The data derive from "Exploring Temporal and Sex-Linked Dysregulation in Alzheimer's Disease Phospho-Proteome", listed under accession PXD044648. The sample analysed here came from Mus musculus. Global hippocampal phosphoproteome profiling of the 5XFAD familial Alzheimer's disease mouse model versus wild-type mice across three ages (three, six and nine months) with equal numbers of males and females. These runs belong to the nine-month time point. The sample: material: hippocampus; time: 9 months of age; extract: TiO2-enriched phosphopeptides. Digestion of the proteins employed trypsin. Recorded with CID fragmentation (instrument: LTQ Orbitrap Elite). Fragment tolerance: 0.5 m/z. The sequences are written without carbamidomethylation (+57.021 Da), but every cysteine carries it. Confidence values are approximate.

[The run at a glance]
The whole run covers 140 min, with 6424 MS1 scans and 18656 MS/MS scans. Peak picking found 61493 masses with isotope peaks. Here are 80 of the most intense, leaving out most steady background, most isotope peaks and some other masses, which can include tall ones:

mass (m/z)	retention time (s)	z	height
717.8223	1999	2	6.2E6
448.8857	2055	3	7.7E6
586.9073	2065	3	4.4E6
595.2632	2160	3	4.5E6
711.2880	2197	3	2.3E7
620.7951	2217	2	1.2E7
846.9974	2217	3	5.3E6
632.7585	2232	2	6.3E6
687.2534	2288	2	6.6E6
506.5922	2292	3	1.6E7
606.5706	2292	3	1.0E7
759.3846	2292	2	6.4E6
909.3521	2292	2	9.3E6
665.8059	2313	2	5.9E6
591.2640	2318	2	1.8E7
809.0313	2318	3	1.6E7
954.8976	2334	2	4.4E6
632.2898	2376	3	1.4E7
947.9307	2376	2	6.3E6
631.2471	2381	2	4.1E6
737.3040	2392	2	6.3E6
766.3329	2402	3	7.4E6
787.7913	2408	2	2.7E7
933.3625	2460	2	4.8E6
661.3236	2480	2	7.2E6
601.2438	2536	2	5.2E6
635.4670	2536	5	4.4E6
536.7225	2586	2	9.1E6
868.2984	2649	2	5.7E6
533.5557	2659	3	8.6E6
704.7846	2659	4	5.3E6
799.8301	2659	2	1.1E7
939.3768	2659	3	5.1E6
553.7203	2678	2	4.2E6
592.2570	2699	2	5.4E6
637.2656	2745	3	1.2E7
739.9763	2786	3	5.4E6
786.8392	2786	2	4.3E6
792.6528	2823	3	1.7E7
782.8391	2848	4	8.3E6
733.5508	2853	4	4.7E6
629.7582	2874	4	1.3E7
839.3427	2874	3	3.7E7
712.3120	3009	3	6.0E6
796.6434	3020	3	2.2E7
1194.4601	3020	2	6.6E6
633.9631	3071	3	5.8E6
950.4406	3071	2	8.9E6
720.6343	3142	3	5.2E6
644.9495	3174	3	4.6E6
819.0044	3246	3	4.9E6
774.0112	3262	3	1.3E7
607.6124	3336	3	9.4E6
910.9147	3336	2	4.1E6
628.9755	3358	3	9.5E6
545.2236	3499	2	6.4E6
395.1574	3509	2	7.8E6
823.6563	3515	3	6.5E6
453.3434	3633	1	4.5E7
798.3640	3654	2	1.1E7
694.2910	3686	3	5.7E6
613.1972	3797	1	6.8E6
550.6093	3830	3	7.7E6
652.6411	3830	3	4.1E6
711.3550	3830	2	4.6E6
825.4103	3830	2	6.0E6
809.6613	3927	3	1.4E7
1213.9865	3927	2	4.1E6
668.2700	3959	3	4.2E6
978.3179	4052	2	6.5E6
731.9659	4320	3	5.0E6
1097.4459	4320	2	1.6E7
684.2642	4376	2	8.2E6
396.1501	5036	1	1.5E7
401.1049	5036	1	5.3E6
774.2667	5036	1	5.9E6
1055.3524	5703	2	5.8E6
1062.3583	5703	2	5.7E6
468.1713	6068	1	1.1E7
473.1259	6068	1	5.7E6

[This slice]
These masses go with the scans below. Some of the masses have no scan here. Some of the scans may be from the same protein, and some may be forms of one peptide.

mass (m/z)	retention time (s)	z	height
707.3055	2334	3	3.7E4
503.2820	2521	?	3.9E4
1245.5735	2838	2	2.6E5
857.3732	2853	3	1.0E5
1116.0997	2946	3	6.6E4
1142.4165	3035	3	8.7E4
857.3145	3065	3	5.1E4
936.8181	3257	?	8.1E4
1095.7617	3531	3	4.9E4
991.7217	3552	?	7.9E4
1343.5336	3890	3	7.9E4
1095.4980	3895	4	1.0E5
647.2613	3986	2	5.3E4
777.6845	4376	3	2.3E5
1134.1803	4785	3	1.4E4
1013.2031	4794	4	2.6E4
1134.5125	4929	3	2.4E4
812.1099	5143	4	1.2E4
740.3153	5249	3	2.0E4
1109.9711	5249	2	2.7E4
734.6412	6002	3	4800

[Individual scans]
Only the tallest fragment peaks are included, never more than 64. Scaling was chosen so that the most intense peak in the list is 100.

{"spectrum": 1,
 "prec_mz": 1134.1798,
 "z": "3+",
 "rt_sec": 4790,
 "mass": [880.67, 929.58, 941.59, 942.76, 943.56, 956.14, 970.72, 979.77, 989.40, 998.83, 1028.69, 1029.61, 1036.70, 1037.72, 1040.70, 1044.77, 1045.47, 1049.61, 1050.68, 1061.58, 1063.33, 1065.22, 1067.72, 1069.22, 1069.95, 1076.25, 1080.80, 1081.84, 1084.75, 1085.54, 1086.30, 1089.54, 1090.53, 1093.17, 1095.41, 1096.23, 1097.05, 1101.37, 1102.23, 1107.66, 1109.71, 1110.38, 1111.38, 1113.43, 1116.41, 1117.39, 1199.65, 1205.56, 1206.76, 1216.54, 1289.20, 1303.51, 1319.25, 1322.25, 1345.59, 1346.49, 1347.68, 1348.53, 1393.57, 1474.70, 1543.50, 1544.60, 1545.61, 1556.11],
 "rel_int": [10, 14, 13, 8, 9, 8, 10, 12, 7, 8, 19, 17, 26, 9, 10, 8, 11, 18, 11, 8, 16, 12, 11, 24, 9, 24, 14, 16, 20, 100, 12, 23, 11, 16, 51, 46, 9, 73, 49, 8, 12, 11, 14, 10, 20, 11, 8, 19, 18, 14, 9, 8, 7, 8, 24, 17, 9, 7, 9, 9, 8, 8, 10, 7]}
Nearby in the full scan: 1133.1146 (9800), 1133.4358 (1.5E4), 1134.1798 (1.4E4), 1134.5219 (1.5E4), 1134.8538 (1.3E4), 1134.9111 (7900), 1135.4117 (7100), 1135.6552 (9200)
Peak labels: 1101.37: precursor-H3PO4+++, 1345.59: b13, 1028.69: y19++, 1205.56: y11, 1049.61: b21-H3PO4++, 1206.76: y11 M+1, 1346.49: b13 M+1, 1093.17: y20++, 929.58: y17++, 1216.54: b12, 941.59: y9, 1474.70: y14-H2O, 1393.57: y13, 1544.60: b15 M+1, 1107.66: y11-H3PO4, 942.76: y9 M+1, 1543.50: b15, 1556.11: y30-H2O++
Best match: RDTSSNDINGGVEPTPS(+79.97)TVSTPS(+79.97)PSADLLGLR (long shot); or RDTSSNDINGGVEPTPSTVS(+79.97)TPS(+79.97)PSADLLGLR (long shot); or RDTSSNDINGGVEPTPSTVST(+79.97)PS(+79.97)PSADLLGLR (long shot); or RDTSSNDINGGVEPTPST(+79.97)VSTPS(+79.97)PSADLLGLR (long shot)

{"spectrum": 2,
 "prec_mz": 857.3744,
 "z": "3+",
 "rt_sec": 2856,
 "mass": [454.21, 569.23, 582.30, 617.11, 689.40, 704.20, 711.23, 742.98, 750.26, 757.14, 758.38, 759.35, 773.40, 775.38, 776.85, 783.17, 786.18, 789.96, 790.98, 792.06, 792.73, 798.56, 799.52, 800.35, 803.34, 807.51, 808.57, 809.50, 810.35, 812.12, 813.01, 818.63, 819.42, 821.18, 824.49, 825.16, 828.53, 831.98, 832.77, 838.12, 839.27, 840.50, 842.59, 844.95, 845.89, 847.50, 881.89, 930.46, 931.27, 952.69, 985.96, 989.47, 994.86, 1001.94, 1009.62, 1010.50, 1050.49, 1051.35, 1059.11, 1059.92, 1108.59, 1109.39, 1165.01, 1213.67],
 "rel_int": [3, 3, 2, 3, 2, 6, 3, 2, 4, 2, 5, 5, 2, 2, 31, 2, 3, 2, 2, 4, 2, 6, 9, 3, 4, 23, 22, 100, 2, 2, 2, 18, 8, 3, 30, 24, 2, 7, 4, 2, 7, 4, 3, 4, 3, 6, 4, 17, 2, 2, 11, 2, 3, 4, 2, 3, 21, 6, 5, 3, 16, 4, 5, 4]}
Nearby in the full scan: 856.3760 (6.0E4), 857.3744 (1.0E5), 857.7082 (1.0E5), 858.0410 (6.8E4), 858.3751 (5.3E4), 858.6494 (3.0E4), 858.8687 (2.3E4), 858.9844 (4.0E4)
Peak labels: 809.50: y20+++, 776.85: y20-H3PO4+++ or y19+++, 825.16: precursor-H3PO4+++, 930.46: y15++, 1108.59: y18++, 985.96: y16-H2O++, 1059.11: y17++, 1213.67: y20++, 711.23: b7, 454.21: b5, 994.86: y16++, 582.30: b6
Best match: GSPIVQEPEEAS(+79.97)EPKEESS(+79.97)PRK (likely); or GSPIVQEPEEASEPKEES(+79.97)S(+79.97)PRK (long shot); or GSPIVQEPEEAS(+79.97)EPKEES(+79.97)SPRK (long shot)

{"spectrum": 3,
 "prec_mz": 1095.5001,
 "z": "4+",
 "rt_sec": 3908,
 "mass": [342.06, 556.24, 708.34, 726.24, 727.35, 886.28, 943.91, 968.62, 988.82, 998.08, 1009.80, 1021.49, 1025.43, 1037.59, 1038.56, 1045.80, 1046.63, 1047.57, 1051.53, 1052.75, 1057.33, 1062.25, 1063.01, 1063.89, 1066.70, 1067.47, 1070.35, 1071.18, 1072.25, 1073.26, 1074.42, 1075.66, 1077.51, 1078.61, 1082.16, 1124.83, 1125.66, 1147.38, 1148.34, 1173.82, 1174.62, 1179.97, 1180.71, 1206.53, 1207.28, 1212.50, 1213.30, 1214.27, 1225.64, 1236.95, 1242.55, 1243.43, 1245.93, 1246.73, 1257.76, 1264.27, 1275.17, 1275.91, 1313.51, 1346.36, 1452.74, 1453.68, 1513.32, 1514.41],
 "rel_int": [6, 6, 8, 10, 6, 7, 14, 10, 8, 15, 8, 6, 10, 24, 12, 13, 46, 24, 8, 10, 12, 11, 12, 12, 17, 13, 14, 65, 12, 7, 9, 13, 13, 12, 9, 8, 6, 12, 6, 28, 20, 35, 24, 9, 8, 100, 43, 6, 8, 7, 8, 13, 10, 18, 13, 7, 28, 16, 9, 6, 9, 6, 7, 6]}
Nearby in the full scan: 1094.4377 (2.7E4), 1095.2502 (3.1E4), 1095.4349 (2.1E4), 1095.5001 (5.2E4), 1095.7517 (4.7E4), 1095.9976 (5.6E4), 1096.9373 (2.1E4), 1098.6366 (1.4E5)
Peak labels: 1212.50: y32+++, 1071.18: precursor-H3PO4++++, 1179.97: y31+++, 1275.17: y34+++, 1052.75: b29+++, 1025.43: b19++, 726.24: b7-H2O or b14++, 1206.53: y10-NH3 or y32-H2O+++, 1225.64: b12, 1264.27: y22++, 1513.32: y26++, 1021.49: y17++, 1346.36: b37-H3PO4+++, 556.24: b5
Best match: TPEDISTPPEGTKPCLQTPVTSERGS(+79.97)PIVQEPEEAS(+79.97)EPK with an M+1 precursor (toss-up); or TPEDISTPPEGTKPCLQTPVTS(+79.97)ERGSPIVQEPEEAS(+79.97)EPK with an M+1 precursor (long shot)

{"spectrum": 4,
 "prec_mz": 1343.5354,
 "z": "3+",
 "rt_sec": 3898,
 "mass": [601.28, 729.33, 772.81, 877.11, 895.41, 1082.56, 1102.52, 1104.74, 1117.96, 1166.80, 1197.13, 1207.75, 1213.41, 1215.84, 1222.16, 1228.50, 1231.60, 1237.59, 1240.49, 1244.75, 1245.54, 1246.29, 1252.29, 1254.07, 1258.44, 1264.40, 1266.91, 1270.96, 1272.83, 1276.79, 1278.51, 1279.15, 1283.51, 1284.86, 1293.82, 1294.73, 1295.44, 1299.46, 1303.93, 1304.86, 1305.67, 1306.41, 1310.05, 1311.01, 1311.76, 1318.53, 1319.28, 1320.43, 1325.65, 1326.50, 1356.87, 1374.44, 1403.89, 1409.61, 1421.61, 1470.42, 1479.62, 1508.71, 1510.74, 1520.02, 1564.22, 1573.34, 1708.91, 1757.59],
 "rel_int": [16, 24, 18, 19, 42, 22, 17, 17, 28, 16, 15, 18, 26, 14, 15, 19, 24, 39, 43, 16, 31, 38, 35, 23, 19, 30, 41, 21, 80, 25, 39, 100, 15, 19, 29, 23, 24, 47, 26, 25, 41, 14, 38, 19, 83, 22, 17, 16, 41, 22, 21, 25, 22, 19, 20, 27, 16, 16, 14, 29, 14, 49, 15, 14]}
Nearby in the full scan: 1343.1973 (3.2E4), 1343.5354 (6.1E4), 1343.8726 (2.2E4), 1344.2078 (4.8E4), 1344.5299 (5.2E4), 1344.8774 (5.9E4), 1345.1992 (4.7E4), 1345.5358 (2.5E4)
Peak labels: none made
Best match: no reliable match

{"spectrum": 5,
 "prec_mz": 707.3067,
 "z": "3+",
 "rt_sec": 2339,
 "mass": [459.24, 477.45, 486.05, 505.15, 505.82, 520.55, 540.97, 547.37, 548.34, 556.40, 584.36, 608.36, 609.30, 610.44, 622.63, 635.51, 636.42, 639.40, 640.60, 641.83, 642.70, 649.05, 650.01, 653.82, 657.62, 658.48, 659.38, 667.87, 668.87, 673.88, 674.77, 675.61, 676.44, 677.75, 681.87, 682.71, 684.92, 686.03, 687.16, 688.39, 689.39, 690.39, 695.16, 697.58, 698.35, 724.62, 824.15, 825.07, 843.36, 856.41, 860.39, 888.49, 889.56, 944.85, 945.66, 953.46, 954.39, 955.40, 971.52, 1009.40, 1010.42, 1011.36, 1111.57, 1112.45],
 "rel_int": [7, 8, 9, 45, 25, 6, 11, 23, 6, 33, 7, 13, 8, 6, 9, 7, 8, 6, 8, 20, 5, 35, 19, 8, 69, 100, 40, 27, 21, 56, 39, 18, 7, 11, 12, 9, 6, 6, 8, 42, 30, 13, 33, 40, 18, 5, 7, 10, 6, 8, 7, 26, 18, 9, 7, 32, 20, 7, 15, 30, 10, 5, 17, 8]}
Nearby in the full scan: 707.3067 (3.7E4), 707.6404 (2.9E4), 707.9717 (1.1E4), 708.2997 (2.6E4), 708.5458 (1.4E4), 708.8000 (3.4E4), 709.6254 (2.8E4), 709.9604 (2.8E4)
Peak labels: 505.15: y9++, 688.39: y6, 556.40: b13++, 953.46: b11, 1009.40: y9, 667.87: b16-H3PO4++ or y14-H2O++, 547.37: b13-H2O++, 954.39: b11 M+1, 1111.57: b13, 540.97: y10++, 1010.42: y9 M+1, 1112.45: b13 M+1, 477.45: b11++, 459.24: y4-NH3, 584.36: y11++
Best match: EERPGAAGGGASAPGS(+79.97)PDETAR (very likely)

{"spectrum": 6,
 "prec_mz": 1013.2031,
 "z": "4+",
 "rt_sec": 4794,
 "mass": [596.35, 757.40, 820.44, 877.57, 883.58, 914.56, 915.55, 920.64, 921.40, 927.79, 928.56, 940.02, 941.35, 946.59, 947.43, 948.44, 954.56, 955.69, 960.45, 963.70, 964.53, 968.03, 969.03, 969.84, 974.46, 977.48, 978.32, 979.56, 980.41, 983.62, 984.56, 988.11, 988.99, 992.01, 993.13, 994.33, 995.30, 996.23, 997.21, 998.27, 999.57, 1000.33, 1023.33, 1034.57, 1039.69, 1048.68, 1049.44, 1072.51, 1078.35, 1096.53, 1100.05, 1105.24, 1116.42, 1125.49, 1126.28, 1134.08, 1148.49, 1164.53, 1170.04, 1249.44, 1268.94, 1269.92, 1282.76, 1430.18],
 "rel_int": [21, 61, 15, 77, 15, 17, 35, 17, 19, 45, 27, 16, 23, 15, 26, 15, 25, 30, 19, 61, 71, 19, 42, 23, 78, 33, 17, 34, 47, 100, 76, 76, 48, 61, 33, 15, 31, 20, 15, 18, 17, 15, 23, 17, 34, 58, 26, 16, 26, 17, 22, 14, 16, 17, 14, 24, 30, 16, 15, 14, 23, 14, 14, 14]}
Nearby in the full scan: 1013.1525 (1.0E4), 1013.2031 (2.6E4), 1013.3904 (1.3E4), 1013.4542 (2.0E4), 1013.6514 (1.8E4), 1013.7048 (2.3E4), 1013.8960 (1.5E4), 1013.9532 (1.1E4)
Peak labels: 877.57: y17++, 988.11: precursor-H3PO4++++, 964.53: b8, 992.01: y19++, 1048.68: y20++, 927.79: y18++, 1148.49: b20++ or b21-H3PO4++, 947.43: b8-NH3, 1078.35: y30+++, 941.35: y27+++, 948.44: b8-NH3 M+1, 1170.04: y32+++, 1105.24: y21++
Best match: NQEGLCDFPS(+79.97)PENSQGILQTPDIASPSADRPEGEGQK with an M+1 precursor (toss-up); or NQEGLCDFPSPENS(+79.97)QGILQTPDIASPSADRPEGEGQK with an M+1 precursor (long shot); or NQEGLCDFPSPEN(+0.98)S(+79.97)QGILQTPDIASPSADRPEGEGQK (long shot)

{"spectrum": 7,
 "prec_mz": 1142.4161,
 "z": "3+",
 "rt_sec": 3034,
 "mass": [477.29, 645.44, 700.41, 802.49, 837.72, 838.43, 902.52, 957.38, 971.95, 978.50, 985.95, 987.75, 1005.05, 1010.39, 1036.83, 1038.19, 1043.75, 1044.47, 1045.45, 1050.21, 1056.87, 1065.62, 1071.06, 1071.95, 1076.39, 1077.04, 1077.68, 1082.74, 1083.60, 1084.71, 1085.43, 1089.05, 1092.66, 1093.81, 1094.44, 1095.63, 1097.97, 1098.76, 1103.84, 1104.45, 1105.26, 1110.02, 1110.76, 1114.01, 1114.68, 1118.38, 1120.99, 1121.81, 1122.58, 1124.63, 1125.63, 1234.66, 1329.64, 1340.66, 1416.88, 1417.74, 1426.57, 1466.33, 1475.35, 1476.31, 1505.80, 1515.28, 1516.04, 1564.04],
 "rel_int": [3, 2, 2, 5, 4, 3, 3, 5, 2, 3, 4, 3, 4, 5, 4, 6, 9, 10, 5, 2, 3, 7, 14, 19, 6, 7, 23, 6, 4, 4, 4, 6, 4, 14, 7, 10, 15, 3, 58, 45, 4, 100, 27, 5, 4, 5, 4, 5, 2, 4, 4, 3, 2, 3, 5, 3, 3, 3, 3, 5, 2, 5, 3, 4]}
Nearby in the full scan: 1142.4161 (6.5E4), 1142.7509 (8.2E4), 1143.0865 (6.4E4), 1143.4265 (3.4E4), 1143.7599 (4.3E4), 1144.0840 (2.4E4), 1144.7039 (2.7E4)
Peak labels: 1110.02: precursor-H3PO4+++, 1043.75: y28-H3PO4+++, 957.38: b9, 985.95: y17++, 477.29: y4, 902.52: y16++
Best match: TPTPLM(+15.99)ANDS(+79.97)TETS(+79.97)EAGEEEEDHEGDSENK (long shot); or TPTPLM(+15.99)ANDSTET(+79.97)S(+79.97)EAGEEEEDHEGDSENK (long shot); or TPTPLM(+15.99)ANDST(+79.97)ETS(+79.97)EAGEEEEDHEGDSENK (long shot); or T(+79.97)PTPLM(+15.99)ANDSTETS(+79.97)EAGEEEEDHEGDSENK (long shot)

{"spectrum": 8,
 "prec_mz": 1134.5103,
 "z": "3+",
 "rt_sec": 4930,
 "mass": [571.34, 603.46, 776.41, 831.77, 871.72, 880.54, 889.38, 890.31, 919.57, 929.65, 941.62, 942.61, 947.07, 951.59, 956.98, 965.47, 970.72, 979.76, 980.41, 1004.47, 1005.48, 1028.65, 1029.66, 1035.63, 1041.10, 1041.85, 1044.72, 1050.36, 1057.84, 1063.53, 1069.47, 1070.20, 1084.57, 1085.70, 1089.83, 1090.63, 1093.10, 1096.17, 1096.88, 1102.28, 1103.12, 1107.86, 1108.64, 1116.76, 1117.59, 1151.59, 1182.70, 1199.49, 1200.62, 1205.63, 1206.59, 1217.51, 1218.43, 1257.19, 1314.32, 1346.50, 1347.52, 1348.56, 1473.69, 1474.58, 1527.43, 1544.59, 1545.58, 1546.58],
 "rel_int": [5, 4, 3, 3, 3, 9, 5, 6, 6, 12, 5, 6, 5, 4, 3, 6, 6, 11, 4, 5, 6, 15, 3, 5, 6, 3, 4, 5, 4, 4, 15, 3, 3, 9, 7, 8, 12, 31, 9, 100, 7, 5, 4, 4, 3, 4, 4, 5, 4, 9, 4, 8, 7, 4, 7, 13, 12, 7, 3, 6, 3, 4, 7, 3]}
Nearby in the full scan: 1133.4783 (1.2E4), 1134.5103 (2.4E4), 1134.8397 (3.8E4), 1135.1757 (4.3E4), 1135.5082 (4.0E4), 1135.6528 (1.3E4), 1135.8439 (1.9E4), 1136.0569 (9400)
Peak labels: 1102.28: precursor-H3PO4+++, 1028.65: y19++, 1346.50: b13, 1093.10: y20++, 1347.52: b13 M+1, 929.65: y17++, 979.76: y19-H3PO4++ or y18++, 1205.63: y11, 880.54: y17-H3PO4++, 1217.51: b12, 1218.43: b12 M+1, 889.38: b8, 1004.47: b9, 941.62: y9, 571.34: y5, 1544.59: b15, 1257.19: y24++, 1206.59: y11 M+1, 776.41: b7
Best match: RDTSSNDIN(+0.98)GGVEPTPST(+79.97)VSTPS(+79.97)PSADLLGLR (very likely)

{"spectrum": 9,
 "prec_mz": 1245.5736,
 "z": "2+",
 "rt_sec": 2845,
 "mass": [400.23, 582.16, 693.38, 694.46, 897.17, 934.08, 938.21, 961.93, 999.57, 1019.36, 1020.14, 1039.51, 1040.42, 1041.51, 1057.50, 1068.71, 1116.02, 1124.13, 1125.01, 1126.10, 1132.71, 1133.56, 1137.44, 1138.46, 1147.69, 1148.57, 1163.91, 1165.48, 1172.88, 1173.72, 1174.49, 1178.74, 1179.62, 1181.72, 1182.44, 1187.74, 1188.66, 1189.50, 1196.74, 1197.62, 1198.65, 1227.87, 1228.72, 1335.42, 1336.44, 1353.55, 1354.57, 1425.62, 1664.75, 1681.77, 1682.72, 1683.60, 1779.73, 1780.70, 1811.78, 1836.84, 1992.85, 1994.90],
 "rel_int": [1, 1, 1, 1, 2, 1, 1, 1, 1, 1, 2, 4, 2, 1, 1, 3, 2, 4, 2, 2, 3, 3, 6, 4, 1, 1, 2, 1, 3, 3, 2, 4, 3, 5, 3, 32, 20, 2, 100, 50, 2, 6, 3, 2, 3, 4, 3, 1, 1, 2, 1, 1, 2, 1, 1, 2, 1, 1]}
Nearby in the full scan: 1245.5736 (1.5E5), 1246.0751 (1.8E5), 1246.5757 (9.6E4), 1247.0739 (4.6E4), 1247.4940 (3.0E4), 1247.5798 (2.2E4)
Peak labels: 1196.74: precursor-H3PO4++, 1039.51: y9-H3PO4, 1068.71: y18++, 1040.42: y8, 1779.73: y15, 1681.77: y15-H3PO4, 400.23: y3, 1780.70: y15 M+1, 1992.85: b19-H3PO4, 1041.51: y8 M+1
Best match: GSPIVQEPEEASEPKEESS(+79.97)PRK (likely); or GSPIVQEPEEASEPKEES(+79.97)SPRK (long shot); or GSPIVQEPEEAS(+79.97)EPKEESSPRK (long shot)

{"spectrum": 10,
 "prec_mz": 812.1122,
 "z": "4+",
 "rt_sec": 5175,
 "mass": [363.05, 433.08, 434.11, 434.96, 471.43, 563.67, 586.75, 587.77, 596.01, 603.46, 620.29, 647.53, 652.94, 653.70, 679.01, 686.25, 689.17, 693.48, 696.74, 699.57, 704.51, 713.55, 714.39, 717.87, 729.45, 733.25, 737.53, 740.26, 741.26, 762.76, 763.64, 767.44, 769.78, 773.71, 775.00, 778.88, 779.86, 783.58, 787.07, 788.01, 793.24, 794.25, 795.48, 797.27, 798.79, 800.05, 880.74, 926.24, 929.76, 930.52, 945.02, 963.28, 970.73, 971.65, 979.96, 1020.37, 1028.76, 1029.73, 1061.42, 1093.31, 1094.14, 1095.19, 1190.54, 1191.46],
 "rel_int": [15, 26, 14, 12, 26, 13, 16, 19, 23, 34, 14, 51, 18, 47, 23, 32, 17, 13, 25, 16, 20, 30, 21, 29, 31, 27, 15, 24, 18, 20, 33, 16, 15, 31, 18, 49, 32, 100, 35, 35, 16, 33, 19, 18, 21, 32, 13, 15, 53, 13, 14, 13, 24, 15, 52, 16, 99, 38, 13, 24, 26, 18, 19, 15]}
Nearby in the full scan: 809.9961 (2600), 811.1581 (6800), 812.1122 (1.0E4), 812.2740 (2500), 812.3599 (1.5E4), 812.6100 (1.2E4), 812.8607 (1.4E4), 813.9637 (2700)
Compared with scan 8, the neutral mass is about 156.09 Da lighter. The peaks in common include scan 8's y17++, y19++ and y20++. Shifted by that mass: scan 8's b7 to 620.29 (b6 here), b8 to 733.25 (b7 here), b12 to 1061.42 (b11 here), b13 to 1190.54 (b12 here).
Peak labels: 1028.76: y19++, 929.76: y17++, 979.96: y18++, 788.01: precursor-H3PO4++++, 603.46: y11++, 686.25: y6, 733.25: b7, 471.43: y9++, 1093.31: y20++, 970.73: b19++, 1190.54: b12, 797.27: y15++, 1191.46: b12 M+1, 620.29: b6, 1061.42: b11, 880.74: y16++ or y17-H3PO4++
Best match: DTSSNDIN(+0.98)GGVEPTPS(+79.97)TVSTPS(+79.97)PSADLLGLR (toss-up); or DTSSNDINGGVEPTPS(+79.97)TVSTPS(+79.97)PSADLLGLR with an M+1 precursor (long shot)

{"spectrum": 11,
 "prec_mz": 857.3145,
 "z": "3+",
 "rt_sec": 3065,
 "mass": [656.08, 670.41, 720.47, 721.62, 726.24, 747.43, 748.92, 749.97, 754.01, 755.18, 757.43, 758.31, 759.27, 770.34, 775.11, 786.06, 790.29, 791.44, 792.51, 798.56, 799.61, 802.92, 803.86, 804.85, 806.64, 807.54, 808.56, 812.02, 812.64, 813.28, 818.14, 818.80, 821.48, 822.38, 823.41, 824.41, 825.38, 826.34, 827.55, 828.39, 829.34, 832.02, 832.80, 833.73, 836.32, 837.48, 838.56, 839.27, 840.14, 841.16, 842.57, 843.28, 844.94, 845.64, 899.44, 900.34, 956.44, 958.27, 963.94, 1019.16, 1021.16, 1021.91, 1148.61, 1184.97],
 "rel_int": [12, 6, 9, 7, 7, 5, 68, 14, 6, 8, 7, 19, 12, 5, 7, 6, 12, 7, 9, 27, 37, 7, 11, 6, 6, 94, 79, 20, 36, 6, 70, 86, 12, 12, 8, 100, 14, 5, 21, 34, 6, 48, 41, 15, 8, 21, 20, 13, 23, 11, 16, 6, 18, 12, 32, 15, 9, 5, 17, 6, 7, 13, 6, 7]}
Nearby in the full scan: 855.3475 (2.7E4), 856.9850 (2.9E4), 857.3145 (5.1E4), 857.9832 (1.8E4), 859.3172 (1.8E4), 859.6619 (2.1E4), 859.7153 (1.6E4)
Peak labels: 824.41: precursor-H3PO4+++, 748.92: y13++, 812.64: b14++, 899.44: y16++, 798.56: y14++, 963.94: y17++, 1021.91: y18++, 720.47: y12++, 1184.97: y20++
Best match: EAS(+79.97)CDESDVGTNDYDMEHSTVK with an M+1 precursor (very likely)

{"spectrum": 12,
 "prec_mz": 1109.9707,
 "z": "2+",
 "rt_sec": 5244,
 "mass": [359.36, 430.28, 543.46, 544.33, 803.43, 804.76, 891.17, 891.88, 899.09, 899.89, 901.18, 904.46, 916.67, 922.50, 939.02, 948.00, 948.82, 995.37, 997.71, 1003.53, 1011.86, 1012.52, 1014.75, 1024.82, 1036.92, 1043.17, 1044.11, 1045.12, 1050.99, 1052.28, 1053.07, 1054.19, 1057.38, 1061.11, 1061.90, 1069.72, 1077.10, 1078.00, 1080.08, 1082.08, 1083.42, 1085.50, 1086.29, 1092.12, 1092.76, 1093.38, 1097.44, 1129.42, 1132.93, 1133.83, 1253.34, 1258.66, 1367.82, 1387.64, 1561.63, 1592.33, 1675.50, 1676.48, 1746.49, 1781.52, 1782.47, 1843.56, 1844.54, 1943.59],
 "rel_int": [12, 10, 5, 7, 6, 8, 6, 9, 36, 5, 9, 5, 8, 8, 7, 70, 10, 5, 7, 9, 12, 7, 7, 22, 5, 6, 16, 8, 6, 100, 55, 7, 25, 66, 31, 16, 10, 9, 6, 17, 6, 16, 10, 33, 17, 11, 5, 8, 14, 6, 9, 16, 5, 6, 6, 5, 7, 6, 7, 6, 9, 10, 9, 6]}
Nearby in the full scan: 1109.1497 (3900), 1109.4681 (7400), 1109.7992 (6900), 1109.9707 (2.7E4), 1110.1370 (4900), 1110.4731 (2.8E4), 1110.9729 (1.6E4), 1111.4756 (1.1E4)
Peak labels: 948.00: y16++, 1061.11: precursor-H3PO4++, 899.09: y16-H3PO4++, 1085.50: y9, 359.36: y3, 430.28: y4, 1843.56: b16-NH3, 1844.54: b16-NH3 M+1, 939.02: y16-H2O++, 997.71: y17++, 1781.52: y15, 803.43: y7, 543.46: y5
Best match: QPVIGDQNS(+79.97)DS(+79.97)DEMLAVLK (near certain)

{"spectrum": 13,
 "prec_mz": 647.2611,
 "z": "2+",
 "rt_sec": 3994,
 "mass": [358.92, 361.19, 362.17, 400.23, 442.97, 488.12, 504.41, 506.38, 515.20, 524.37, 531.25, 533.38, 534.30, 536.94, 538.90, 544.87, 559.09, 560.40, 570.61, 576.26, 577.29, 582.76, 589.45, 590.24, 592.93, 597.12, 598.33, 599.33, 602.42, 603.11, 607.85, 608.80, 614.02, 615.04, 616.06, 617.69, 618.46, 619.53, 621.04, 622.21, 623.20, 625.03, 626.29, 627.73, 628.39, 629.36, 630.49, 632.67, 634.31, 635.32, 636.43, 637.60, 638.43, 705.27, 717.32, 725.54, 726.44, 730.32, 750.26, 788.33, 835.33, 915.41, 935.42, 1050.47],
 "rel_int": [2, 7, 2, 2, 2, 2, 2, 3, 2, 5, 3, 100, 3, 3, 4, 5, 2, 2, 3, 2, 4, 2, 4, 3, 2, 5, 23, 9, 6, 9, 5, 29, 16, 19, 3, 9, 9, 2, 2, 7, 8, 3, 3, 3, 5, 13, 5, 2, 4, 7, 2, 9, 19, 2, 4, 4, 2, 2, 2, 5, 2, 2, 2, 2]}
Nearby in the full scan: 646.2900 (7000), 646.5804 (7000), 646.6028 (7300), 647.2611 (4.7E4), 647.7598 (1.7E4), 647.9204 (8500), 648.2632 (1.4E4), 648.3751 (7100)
Peak labels: 598.33: precursor-H3PO4++, 638.43: precursor-H2O++, 603.11: b5-H2O, 788.33: y6, 506.38: b4, 488.12: b4-H2O, 750.26: b6-H2O
Best match: RSDFDFS(+79.97)DPK (toss-up); or RS(+79.97)DFDFSDPK (long shot)

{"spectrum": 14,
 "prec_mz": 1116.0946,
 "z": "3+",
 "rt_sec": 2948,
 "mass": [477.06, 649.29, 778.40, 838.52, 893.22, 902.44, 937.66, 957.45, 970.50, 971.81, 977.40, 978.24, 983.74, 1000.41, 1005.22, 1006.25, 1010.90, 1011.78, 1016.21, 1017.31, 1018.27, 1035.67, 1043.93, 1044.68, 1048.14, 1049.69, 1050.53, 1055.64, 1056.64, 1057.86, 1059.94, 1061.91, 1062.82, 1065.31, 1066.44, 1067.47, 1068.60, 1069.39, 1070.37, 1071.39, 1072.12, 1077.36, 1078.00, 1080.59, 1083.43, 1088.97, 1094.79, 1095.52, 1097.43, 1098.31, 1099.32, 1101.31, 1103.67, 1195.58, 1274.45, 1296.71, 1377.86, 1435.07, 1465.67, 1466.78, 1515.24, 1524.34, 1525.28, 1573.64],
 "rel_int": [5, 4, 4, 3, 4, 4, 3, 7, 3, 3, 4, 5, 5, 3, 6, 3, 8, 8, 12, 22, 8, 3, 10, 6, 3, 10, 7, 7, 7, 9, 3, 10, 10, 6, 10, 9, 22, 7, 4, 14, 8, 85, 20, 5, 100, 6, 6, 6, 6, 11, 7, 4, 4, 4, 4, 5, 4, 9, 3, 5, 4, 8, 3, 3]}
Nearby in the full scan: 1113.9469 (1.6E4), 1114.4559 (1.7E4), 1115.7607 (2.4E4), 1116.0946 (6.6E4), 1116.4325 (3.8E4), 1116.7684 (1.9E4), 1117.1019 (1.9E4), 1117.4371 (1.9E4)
Peak labels: 1083.43: precursor-H3PO4+++, 1017.31: y28-H3PO4+++, 1016.21: y27+++, 1049.69: y29-H3PO4+++ or y28+++, 1043.93: y28-H2O+++, 1435.07: b26++, 957.45: b9, 649.29: y6, 778.40: y7, 902.44: y16++, 1274.45: b12
Best match: TPTPLM(+15.99)ANDSTETS(+79.97)EAGEEEEDHEGDSENK with an M+1 precursor (long shot); or T(+79.97)PTPLM(+15.99)ANDSTETSEAGEEEEDHEGDSENK with an M+1 precursor (long shot); or TPTPLM(+15.99)ANDSTET(+79.97)SEAGEEEEDHEGDSENK with an M+1 precursor (long shot); or TPTPLM(+15.99)ANDS(+79.97)TETSEAGEEEEDHEGDSENK with an M+1 precursor (long shot)

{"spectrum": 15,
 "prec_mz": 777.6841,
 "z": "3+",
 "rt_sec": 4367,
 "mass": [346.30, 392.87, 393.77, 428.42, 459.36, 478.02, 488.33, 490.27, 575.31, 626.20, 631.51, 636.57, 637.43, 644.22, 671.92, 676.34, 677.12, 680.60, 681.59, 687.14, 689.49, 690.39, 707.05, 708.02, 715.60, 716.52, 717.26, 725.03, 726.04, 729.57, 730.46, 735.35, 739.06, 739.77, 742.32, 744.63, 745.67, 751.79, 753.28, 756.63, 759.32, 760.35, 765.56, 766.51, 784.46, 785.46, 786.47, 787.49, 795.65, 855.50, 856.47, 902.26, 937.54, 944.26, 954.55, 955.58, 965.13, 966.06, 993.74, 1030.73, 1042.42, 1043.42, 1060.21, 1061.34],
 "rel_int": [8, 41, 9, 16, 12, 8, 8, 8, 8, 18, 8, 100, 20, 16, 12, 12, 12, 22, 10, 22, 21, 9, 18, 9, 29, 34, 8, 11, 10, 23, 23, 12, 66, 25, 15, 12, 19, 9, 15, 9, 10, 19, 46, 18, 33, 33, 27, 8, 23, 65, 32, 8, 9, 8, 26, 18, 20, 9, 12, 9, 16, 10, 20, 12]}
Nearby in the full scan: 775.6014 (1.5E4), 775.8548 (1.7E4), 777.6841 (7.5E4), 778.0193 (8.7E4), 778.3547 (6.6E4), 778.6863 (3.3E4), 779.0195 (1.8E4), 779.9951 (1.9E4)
Peak labels: 636.57: y12++, 739.06: b14++, 855.50: y8, 765.56: b15-H2O++, 392.87: y7++, 784.46: y7, 856.47: y8 M+1, 715.60: y14++, 954.55: y9, 795.65: y15++, 687.14: y13++, 965.13: y18++, 955.58: y9 M+1, 428.42: y8++, 644.22: b7-H3PO4, 742.32: b7, 459.36: y4, 1030.73: y19++, 346.30: y3, 944.26: b19-H3PO4++, 478.02: y9++, 902.26: b8
Best match: GDVMS(+79.97)TACGTPGYVAPEVLAQK (toss-up); or GDVMST(+79.97)ACGTPGYVAPEVLAQK (toss-up)

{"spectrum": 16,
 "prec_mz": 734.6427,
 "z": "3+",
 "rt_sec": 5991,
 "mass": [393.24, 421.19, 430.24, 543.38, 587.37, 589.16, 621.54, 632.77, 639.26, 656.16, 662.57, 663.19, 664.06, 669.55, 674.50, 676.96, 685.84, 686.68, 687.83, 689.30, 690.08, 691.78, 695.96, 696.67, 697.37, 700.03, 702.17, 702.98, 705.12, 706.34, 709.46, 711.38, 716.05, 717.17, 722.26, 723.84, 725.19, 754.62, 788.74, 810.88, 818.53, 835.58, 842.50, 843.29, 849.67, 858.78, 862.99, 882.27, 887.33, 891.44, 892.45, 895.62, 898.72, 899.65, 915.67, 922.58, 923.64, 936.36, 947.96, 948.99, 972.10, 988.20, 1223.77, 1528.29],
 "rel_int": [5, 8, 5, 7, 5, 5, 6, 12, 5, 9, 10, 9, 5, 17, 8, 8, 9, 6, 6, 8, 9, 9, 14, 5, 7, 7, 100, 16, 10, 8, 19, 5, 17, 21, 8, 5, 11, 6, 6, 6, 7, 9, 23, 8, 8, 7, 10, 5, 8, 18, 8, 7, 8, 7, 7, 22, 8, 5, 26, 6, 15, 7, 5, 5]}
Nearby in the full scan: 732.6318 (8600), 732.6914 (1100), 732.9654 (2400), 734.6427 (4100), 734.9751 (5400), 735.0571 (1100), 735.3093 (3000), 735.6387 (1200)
Peak labels: 702.17: precursor-H3PO4+++, 947.96: y16++, 842.50: y15-H3PO4++, 922.58: b16++, 891.44: y15++, 716.05: b13-H3PO4++, 972.10: b17++, 862.99: y14++, 835.58: b8, 421.19: b4, 674.50: y6, 430.24: y4
Best match: (-17.03)-QPVIGDQNS(+79.97)DS(+79.97)DEMLAVLK (very likely)

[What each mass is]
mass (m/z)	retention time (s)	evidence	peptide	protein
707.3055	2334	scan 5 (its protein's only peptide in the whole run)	EERPGAAGGGASAPGS(+79.97)PDETAR	Pcdh8 (rests on one peptide)
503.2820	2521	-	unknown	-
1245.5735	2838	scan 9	GSPIVQEPEEASEPKEESS(+79.97)PRK (site uncertain)	Ank2
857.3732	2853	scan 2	GSPIVQEPEEAS(+79.97)EPKEESS(+79.97)PRK (site uncertain)	Ank2
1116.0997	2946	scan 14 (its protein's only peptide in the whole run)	TPTPLM(+15.99)ANDSTETS(+79.97)EAGEEEEDHEGDSENK with an M+1 precursor (only a guess)	Vat1l, if the peptide is right (rests on one peptide)
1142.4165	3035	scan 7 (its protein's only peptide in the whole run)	TPTPLM(+15.99)ANDS(+79.97)TETS(+79.97)EAGEEEEDHEGDSENK (only a guess)	Vat1l, if the peptide is right (rests on one peptide)
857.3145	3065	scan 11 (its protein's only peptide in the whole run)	EAS(+79.97)CDESDVGTNDYDMEHSTVK with an M+1 precursor	Zbtb18 (rests on one peptide)
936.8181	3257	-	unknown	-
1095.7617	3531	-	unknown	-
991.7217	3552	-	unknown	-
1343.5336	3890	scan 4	unknown	-
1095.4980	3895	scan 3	TPEDISTPPEGTKPCLQTPVTSERGS(+79.97)PIVQEPEEAS(+79.97)EPK with an M+1 precursor (only a guess)	Ank2, if the peptide is right
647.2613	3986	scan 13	RSDFDFS(+79.97)DPK (only a guess)	Vps13a, if the peptide is right
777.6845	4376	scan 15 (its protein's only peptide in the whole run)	GDVMS(+79.97)TACGTPGYVAPEVLAQK (site uncertain)	Camk1d (rests on one peptide)
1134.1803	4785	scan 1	RDTSSNDINGGVEPTPS(+79.97)TVSTPS(+79.97)PSADLLGLR (only a guess)	Ap2a1, if the peptide is right
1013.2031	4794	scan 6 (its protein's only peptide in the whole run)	NQEGLCDFPS(+79.97)PENSQGILQTPDIASPSADRPEGEGQK with an M+1 precursor (modification uncertain)	Gprin3 (rests on one peptide)
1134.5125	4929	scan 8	RDTSSNDIN(+0.98)GGVEPTPST(+79.97)VSTPS(+79.97)PSADLLGLR	Ap2a1
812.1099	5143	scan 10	DTSSNDIN(+0.98)GGVEPTPS(+79.97)TVSTPS(+79.97)PSADLLGLR (uncertain)	Ap2a1, if the peptide is right
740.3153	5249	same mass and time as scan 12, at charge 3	QPVIGDQNS(+79.97)DS(+79.97)DEMLAVLK	Atrx
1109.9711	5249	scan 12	QPVIGDQNS(+79.97)DS(+79.97)DEMLAVLK	Atrx
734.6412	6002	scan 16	(-17.03)-QPVIGDQNS(+79.97)DS(+79.97)DEMLAVLK	Atrx